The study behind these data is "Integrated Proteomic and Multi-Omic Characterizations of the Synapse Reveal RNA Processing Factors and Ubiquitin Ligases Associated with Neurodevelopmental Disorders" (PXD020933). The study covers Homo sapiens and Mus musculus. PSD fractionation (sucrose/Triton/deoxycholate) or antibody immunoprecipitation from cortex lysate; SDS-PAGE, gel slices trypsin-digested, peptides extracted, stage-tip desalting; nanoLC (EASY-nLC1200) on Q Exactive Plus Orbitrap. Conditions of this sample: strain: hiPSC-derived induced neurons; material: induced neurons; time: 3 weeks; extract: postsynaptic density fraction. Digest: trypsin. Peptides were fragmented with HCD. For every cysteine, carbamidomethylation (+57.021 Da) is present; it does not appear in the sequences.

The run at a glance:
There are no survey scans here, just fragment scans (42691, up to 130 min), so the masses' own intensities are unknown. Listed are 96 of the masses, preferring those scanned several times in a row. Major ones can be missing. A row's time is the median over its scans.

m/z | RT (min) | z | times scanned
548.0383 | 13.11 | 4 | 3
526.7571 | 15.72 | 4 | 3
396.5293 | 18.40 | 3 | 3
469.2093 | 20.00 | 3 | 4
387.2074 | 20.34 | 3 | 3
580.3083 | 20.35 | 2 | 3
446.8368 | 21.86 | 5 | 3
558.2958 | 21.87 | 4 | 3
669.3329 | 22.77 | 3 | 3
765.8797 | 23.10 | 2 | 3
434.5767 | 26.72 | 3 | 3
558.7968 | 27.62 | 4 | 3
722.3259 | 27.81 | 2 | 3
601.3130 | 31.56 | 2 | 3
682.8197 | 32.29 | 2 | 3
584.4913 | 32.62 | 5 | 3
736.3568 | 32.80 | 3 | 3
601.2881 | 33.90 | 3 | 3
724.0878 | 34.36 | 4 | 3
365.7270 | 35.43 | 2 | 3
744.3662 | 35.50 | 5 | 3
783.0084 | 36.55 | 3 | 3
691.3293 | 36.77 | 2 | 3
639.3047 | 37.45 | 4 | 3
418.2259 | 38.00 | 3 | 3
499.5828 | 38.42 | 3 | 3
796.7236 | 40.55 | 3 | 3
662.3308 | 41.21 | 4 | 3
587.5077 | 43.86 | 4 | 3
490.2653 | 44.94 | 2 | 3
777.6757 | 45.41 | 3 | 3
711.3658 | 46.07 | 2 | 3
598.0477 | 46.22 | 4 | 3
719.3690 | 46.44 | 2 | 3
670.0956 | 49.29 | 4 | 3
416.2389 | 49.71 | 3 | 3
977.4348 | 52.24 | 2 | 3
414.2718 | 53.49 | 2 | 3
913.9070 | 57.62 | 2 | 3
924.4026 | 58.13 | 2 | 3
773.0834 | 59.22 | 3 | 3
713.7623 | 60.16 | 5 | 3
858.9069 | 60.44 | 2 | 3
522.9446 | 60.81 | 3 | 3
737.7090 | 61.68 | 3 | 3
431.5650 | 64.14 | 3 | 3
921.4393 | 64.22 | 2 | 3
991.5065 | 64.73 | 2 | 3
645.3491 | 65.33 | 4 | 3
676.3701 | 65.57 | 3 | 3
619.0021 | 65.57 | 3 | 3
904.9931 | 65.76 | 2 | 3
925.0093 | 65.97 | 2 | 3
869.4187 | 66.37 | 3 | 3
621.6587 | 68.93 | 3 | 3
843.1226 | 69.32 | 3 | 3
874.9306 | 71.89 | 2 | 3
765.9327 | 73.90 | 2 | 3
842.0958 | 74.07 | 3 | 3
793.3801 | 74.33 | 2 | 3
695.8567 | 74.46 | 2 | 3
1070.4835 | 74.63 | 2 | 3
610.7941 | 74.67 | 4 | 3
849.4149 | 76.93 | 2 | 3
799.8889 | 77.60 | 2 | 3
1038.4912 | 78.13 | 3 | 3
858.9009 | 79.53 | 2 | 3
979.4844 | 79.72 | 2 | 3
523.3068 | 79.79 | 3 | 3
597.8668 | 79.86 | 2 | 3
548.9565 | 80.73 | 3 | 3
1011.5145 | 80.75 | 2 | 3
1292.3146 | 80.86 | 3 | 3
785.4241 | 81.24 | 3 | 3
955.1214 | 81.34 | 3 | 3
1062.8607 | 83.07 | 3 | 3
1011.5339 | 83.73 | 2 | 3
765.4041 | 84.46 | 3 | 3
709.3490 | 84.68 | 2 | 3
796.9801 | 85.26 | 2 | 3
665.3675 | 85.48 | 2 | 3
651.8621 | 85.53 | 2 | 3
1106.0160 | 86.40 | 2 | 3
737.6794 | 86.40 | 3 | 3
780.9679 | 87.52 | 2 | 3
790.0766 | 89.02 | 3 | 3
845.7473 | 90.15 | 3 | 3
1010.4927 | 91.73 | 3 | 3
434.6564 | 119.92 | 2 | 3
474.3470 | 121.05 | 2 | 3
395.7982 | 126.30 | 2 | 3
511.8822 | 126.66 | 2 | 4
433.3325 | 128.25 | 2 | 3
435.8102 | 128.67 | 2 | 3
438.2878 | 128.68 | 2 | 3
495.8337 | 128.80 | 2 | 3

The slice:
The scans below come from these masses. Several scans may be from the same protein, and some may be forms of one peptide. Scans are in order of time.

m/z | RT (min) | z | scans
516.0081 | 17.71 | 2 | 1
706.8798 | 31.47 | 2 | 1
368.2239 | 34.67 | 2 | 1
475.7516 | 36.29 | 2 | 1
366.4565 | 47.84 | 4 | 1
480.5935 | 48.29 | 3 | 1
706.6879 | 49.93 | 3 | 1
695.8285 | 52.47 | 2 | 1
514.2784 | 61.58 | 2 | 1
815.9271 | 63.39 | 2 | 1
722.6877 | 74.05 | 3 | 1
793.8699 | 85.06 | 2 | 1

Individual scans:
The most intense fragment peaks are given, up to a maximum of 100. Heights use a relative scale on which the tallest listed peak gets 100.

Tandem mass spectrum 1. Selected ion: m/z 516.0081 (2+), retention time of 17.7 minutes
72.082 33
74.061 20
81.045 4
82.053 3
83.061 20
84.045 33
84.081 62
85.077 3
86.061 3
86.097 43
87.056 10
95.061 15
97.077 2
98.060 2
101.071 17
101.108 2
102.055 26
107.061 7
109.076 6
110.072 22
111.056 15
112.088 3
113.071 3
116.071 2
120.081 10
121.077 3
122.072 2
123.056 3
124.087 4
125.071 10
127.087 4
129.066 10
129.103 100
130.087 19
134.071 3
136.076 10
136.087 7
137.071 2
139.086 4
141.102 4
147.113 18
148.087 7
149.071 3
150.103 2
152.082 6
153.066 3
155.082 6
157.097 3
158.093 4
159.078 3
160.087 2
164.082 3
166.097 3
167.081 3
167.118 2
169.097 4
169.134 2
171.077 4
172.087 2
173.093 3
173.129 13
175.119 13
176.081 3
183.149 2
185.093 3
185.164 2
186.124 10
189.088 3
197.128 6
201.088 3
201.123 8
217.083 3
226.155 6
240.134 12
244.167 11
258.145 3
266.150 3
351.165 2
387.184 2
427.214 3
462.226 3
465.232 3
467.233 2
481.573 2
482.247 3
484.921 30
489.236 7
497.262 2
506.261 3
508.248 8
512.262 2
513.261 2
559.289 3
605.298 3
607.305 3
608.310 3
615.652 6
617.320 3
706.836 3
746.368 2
Candidate sequences: none found

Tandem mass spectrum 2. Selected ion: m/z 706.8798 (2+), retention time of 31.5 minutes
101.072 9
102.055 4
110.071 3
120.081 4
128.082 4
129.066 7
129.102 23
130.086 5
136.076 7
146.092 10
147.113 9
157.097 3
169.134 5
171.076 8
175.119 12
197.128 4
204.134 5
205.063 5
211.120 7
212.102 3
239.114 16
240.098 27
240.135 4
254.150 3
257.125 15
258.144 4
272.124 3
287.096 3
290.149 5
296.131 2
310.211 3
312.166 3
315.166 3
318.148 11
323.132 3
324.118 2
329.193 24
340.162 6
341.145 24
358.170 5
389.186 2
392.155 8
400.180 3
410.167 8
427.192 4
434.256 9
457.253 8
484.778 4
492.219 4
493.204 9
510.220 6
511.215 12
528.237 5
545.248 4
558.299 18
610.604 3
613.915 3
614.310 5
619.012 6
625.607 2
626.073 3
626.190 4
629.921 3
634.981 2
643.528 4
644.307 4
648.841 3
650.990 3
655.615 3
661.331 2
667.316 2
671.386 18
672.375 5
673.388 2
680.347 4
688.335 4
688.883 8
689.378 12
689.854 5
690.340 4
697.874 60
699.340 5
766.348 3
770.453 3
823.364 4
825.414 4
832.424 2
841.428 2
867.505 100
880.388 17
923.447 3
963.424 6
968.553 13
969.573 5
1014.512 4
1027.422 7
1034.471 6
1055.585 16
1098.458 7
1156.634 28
Candidate sequences:
1. QQTSTPVLTQPGR, 0.99
Peak annotations: 101.07 is a1; 169.13 is PV-CO internal; 175.12 is y1; 197.13 is PV internal; 239.11 is b2-H2O; 240.10 is b2-NH3; 257.13 is b2; 310.21 is PVL internal; 312.17 is y3-NH3; 329.19 is y3; 340.16 is b3-H2O; 341.15 is b3-NH3; 358.17 is b3; 427.19 is b4-H2O; 434.26 is y8^2; 457.25 is y4; 484.78 is y9^2; 528.24 is b5-H2O; 558.30 is y5; 671.39 is y6; 697.87 is parent-H2O^2; 770.45 is y7; 867.51 is y8; 968.55 is y9; 1055.59 is y10; 1156.63 is y11

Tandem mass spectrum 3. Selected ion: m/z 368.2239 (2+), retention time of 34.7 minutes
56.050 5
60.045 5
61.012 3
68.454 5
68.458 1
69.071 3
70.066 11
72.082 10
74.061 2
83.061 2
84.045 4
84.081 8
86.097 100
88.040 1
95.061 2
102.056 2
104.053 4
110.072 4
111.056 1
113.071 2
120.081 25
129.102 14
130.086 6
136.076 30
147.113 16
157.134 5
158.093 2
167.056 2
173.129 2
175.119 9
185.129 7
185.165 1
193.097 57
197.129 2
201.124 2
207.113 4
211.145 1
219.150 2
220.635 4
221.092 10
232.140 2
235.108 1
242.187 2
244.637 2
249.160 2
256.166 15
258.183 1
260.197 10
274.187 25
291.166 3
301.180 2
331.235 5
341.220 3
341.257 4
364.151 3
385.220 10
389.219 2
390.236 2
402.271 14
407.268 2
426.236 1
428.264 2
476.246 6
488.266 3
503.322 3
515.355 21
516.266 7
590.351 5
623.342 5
Candidate sequences:
1. GYLAAIK, 0.99
Peak annotations: 84.08 is imm K-NH3; 86.10 is imm L/I; 129.10 is y1-H2O; 130.09 is y1-NH3; 136.08 is imm Y; 147.11 is y1; 157.13 is LA-CO internal; 185.13 is LA internal; 193.10 is a2; 221.09 is b2; 242.19 is y2-H2O; 256.17 is LAA internal; 258.18 is y5^2; 260.20 is y2; 331.24 is y3; 402.27 is y4; 476.25 is b5; 515.36 is y5

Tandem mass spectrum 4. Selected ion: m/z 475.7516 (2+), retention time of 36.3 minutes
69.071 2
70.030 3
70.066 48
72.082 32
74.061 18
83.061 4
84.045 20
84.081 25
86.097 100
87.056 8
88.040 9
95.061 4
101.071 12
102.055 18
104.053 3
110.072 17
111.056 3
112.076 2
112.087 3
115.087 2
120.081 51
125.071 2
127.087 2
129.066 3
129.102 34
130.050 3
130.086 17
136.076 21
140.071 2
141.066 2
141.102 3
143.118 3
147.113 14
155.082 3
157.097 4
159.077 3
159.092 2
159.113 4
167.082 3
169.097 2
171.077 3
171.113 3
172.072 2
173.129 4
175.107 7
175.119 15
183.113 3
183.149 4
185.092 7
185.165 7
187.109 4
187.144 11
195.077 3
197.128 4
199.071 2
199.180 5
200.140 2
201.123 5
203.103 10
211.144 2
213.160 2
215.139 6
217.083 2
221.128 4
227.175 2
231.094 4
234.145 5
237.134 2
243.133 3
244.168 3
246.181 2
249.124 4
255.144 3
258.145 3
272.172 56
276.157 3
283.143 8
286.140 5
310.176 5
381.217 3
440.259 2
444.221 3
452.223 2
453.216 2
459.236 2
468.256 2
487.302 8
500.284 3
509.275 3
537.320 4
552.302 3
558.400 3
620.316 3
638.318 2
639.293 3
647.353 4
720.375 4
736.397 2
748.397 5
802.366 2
Candidate sequences:
1. TTTFIDPR, 0.99
Peak annotations: 70.07 is imm P; 74.06 is a1; 86.10 is imm L/I; 88.04 is imm D; 112.09 is imm R-NH3; 120.08 is imm F; 175.11 is a2; 175.12 is y1; 185.09 is b2-H2O; 203.10 is b2; 221.13 is TF-CO internal; 249.12 is TF internal; 255.14 is y2-NH3; 272.17 is y2; 276.16 is a3; 286.14 is b3-H2O; 500.28 is y4; 647.35 is y5; 748.40 is y6

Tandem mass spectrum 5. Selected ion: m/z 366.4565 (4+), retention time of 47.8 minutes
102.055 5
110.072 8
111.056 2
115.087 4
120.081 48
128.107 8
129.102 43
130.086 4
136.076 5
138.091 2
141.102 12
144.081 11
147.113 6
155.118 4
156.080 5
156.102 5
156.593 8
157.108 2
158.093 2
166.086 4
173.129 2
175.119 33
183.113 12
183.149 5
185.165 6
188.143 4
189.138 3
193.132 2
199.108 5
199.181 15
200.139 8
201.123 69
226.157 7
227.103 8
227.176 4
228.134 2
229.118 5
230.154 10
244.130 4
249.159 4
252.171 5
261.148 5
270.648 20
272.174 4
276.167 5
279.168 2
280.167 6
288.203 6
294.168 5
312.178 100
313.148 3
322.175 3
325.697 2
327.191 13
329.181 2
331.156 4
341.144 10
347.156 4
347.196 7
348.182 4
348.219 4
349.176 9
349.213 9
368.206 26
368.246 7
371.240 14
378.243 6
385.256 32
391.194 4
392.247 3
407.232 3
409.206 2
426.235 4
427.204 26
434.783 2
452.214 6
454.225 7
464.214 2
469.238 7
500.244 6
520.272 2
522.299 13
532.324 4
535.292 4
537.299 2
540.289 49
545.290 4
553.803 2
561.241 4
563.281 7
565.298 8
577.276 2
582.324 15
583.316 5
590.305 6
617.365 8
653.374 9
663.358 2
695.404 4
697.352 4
Candidate sequences:
1. DLKPENLILDHR, 0.98
Peak annotations: 102.06 is imm E; 110.07 is imm H; 156.59 is y2^2; 157.11 is y1-H2O; 158.09 is y1-NH3; 175.12 is y1; 199.11 is PE-CO internal; 199.18 is LI-CO internal; 200.14 is NL-CO internal; 201.12 is a2; 226.16 is KP internal; 227.10 is PE internal; 227.18 is LI internal; 228.13 is NL internal; 229.12 is b2; 270.65 is y4^2; 294.17 is y7^3; 312.18 is y2; 327.19 is y5^2; 341.14 is PEN internal; 349.18 is b6^2; 427.20 is y3; 469.24 is KPEN internal; 540.29 is y4; 545.29 is y9-NH3^2; 553.80 is y9^2; 565.30 is b5-H2O; 583.32 is b5; 653.37 is y5; 697.35 is b6

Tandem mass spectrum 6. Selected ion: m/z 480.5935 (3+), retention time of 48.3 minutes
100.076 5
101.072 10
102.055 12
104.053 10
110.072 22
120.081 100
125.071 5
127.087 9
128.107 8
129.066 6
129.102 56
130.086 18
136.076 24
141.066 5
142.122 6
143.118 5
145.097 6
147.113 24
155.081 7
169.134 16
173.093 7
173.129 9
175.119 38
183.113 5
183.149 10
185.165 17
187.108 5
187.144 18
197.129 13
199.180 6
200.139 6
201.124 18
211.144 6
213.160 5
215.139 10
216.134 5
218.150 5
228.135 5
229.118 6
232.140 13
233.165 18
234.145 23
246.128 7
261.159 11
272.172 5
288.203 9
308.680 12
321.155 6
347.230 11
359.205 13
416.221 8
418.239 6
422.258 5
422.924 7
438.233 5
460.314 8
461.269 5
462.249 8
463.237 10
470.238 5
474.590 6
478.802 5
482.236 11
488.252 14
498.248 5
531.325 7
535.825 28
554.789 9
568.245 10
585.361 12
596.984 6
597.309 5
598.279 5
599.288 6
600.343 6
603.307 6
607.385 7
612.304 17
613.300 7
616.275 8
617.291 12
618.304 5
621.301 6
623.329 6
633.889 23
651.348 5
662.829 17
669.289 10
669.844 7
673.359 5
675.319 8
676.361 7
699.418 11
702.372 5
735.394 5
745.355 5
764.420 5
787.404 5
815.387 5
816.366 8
Candidate sequences:
1. QGARGDTFFIISK, 0.99
Peak annotations: 101.07 is a1; 120.08 is imm F; 129.10 is y1-H2O; 130.09 is y1-NH3; 147.11 is y1; 216.13 is y2-H2O; 234.15 is y2; 347.23 is y3; 460.31 is y4; 474.59 is parent-H2O^3; 568.25 is b6-NH3; 607.39 is y5; 815.39 is b8-H2O; 816.37 is b8-NH3

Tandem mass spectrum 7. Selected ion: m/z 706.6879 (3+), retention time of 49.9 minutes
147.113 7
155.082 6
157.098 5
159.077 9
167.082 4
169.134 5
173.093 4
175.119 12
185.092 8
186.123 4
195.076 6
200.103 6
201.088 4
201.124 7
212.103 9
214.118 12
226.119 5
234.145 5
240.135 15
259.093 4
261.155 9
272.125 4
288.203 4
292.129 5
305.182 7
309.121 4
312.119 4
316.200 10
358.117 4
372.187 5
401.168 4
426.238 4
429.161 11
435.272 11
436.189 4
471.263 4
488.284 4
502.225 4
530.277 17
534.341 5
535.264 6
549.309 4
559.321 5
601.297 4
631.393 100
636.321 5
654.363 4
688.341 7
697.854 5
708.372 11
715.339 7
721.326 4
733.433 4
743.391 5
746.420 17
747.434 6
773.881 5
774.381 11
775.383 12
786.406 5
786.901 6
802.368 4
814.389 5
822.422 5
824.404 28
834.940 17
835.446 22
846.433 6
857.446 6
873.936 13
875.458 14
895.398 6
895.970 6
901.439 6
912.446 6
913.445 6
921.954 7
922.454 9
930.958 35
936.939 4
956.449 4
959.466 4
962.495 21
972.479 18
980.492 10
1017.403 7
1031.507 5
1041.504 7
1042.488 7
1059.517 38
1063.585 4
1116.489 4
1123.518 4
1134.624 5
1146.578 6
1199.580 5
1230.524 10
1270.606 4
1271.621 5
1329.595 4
Candidate sequences:
1. GTVNVTREDSPSEDPVFLR, 0.99
Peak annotations: 157.10 is SP-CO internal; 159.08 is b2; 167.08 is SP-H2O internal; 175.12 is y1; 185.09 is SP internal; 186.12 is VN-CO internal; 201.12 is TV internal; 214.12 is VN internal; 240.14 is b3-H2O; 272.13 is SPS internal; 288.20 is y2; 316.20 is y5^2; 372.19 is b4; 401.17 is SPSE internal; 429.16 is EDSP internal; 435.27 is y3; 502.23 is TRED internal; 530.28 is y9^2; 534.34 is y4; 631.39 is y5; 746.42 is y6; 773.88 is y13^2; 824.40 is y14^2; 857.45 is b8; 873.94 is y15^2; 875.46 is y7; 921.95 is y16-H2O^2; 922.45 is y16-NH3^2; 930.96 is y16^2; 962.50 is y8; 972.48 is b9; 980.49 is y17^2; 1031.51 is a10; 1041.50 is b10-H2O; 1042.49 is b10-NH3; 1059.52 is b10; 1146.58 is y10

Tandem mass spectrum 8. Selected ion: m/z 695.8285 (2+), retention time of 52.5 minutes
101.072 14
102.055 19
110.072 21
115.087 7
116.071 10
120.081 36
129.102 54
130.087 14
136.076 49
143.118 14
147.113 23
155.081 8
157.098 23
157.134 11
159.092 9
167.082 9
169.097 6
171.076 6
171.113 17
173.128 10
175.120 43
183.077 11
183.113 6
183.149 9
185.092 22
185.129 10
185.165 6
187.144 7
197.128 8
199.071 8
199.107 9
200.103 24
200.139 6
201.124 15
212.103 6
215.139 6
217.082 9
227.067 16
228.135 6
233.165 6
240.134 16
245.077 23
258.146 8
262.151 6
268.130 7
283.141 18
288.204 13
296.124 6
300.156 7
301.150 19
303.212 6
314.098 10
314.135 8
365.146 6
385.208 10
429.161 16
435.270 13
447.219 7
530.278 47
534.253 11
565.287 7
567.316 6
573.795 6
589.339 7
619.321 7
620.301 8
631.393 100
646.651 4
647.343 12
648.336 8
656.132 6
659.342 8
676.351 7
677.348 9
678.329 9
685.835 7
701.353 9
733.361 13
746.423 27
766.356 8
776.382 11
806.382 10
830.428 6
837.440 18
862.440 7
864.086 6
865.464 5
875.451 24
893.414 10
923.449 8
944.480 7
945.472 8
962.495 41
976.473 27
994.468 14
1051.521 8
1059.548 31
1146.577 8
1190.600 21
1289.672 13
Against scan 7, this peptide measures about 727.40 Da lighter. Recurring here: that scan's y1, y2, y3, y5, y6, y8, y9^2 and y10. Shifted by that mass: scan 7's b9 to 245.08 (b2 here).
Candidate sequences:
1. EDSPSEDPVFLR, 0.99
Peak annotations: 102.06 is a1; 120.08 is imm F; 175.12 is y1; 217.08 is a2; 227.07 is b2-H2O; 245.08 is b2; 288.20 is y2; 296.12 is PSE-H2O internal; 314.10 is b3-H2O; 314.14 is PSE internal; 429.16 is b4; 435.27 is y3; 530.28 is y9^2; 565.29 is y10-NH3^2; 573.80 is y10^2; 631.39 is y5; 746.42 is y6; 944.48 is y8-H2O; 945.47 is y8-NH3; 962.50 is y8; 1059.55 is y9; 1146.58 is y10

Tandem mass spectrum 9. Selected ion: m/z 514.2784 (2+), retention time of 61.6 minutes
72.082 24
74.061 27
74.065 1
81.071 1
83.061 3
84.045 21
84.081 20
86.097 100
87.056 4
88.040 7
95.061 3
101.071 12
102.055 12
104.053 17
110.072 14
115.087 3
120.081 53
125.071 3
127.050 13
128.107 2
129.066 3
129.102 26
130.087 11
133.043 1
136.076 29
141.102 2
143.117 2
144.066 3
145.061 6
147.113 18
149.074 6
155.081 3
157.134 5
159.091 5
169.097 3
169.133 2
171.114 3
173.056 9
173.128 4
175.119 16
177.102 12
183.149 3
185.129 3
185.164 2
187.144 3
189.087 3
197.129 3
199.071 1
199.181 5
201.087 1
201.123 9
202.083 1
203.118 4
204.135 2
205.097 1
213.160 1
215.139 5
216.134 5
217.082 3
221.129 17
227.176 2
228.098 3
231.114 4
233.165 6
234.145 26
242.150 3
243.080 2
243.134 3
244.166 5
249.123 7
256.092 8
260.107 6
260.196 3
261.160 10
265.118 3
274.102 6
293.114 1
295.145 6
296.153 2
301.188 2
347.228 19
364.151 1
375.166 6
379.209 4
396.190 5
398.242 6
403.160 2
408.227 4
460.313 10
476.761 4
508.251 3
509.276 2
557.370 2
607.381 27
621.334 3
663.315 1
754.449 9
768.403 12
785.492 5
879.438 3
Compared with scan 6, this peptide measures about 412.22 Da lighter. Shared peaks include that scan's y1, y2, y3, y4 and y5.
Candidate sequences:
1. GDTFFIISK, 0.99
Peak annotations: 74.06 is imm T; 84.08 is imm K-NH3; 86.10 is imm L/I; 88.04 is imm D; 120.08 is imm F; 129.10 is y1-H2O; 130.09 is y1-NH3; 145.06 is a2; 147.11 is y1; 173.06 is b2; 216.13 is y2-H2O; 234.15 is y2; 256.09 is b3-H2O; 274.10 is b3; 347.23 is y3; 364.15 is DTF internal; 396.19 is TFF internal; 403.16 is b4-H2O; 408.23 is FFI internal; 460.31 is y4; 476.76 is y8-H2O^2; 509.28 is TFFI internal; 607.38 is y5; 663.32 is b6-H2O; 754.45 is y6

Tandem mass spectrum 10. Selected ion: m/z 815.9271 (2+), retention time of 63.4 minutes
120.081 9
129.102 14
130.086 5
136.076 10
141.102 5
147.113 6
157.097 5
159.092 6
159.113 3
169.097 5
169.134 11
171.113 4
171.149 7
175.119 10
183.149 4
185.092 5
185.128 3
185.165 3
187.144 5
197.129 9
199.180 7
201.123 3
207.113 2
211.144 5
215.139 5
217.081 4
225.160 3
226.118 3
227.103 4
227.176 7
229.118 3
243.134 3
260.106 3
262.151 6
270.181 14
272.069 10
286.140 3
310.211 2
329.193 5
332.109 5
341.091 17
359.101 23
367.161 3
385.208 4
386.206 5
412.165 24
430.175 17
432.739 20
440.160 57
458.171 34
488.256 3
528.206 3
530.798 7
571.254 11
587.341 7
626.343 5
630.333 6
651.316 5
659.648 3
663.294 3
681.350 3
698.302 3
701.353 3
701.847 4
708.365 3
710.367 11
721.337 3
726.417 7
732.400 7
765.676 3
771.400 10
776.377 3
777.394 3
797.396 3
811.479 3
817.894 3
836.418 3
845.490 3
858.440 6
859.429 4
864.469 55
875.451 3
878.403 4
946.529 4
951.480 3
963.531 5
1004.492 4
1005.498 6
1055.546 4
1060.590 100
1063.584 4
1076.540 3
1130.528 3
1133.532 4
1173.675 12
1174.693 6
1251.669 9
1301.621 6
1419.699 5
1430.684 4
Candidate sequences:
1. CQ(-nh3)SVLPVPSTHIGPR, 0.75
2. anything else, 0.25
Peak annotations: 157.10 is PS-CO internal; 169.13 is PV-CO internal; 171.11 is IG internal; 175.12 is y1; 183.15 is LP-CO internal; 185.09 is PS internal; 197.13 is PV internal; 211.14 is LP internal; 272.07 is b2; 286.14 is PST internal; 310.21 is VLP internal; 329.19 is y3; 341.09 is b3-H2O; 359.10 is b3; 385.21 is VPST internal; 430.18 is a4; 432.74 is y8^2; 440.16 is b4-H2O; 458.17 is b4; 530.80 is y10^2; 571.25 is b5; 587.34 is y11^2; 864.47 is y8; 963.53 is y9; 1060.59 is y10; 1173.68 is y11

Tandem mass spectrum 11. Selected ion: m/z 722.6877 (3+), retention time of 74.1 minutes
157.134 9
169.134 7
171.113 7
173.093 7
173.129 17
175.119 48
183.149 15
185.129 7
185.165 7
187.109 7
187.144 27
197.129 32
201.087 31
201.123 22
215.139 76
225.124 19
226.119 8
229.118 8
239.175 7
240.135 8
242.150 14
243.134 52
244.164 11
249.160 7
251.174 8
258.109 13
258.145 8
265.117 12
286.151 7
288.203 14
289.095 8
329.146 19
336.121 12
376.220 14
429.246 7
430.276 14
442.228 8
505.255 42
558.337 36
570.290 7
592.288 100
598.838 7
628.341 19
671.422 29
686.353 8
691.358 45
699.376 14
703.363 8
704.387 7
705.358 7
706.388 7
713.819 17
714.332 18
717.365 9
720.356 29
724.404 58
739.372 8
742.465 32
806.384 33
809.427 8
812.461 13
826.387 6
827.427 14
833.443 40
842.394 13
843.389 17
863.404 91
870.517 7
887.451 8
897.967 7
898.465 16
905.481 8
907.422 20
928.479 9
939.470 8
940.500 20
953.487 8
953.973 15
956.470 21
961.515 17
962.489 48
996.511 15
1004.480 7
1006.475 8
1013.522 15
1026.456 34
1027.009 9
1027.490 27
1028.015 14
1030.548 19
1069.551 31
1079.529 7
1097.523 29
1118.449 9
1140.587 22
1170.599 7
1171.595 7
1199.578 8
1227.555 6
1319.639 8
Candidate sequences:
1. GAEALQKIEEAYGDVSGLCR, 0.95
Peak annotations: 175.12 is y1; 240.14 is SGL-H2O internal; 258.11 is b3; 258.15 is SGL internal; 329.15 is b4; 336.12 is YGD internal; 442.23 is b5; 505.26 is y4; 570.29 is b6; 592.29 is y5; 691.36 is y6; 806.38 is y7; 863.40 is y8; 940.50 is b9; 1026.46 is y9; 1069.55 is b10; 1140.59 is b11
Likely interfering peptide: LEEEADRLITYLDQTTQK [z=3] - 243.13 is b2; 376.22 is y3; 720.36 is y6; 833.44 is y7; 843.39 is b7; 956.47 is b8; 1170.60 is b10

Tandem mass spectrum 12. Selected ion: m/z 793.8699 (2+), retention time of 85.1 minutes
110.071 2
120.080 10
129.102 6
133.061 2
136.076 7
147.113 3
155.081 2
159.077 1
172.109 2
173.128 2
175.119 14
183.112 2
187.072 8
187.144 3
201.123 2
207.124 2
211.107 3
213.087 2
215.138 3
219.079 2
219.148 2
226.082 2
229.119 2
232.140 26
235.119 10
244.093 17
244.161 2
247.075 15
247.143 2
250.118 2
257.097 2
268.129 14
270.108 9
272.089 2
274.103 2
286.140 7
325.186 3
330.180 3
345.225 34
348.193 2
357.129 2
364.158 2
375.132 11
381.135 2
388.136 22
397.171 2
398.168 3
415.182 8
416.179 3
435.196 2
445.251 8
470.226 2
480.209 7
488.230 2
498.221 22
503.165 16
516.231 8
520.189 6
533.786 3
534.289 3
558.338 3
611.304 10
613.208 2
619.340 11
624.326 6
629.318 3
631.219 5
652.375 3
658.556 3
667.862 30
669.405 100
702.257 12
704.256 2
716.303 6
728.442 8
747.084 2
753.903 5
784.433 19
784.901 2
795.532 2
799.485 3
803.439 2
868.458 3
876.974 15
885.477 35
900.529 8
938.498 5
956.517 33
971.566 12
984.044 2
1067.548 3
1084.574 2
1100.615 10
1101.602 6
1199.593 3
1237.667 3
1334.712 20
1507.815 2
Candidate sequences:
1. NSEGDQRGDREPAR, 0.85
2. anything else, 0.15
Peak annotations: 175.12 is y1; 503.17 is b5; 533.79 is y9-H2O^2; 534.29 is y9-H2O^2 M+1; 631.22 is b6; 938.50 is y8-H2O; 956.52 is y8; 1067.55 is y9-NH3; 1084.57 is y9; 1199.59 is y10

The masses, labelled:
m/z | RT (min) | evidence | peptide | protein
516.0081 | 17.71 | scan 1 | unknown | -
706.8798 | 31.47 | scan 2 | QQTSTPVLTQPGR | ARHGAP21
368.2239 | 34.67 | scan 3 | GYLAAIK | AMPH
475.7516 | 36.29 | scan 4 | TTTFIDPR | HECW2
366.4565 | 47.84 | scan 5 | DLKPENLILDHR | PRKG1 (or a close relative)
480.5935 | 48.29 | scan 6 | QGARGDTFFIISK | PRKG1
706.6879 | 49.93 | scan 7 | GTVNVTREDSPSEDPVFLR | PRKG1
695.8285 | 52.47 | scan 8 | EDSPSEDPVFLR | PRKG1
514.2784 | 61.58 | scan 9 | GDTFFIISK | PRKG1
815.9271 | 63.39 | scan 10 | CQ(-nh3)SVLPVPSTHIGPR (uncertain) | PRKG1, if the peptide is right
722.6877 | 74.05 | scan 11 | GAEALQKIEEAYGDVSGLCR | ATP2B3
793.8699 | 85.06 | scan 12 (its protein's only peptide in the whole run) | NSEGDQRGDREPAR | Cracd (rests on one peptide)

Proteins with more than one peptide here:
- Scans 5, 6, 7, 8 and 9: 5 peptides of cGMP-dependent protein kinase 1 (PRKG1, Q13976). These scans cover residues 251-282 and 484-495 of its 671 residues. 1 of the peptides could also come from a close relative. Scan 10 may belong here too.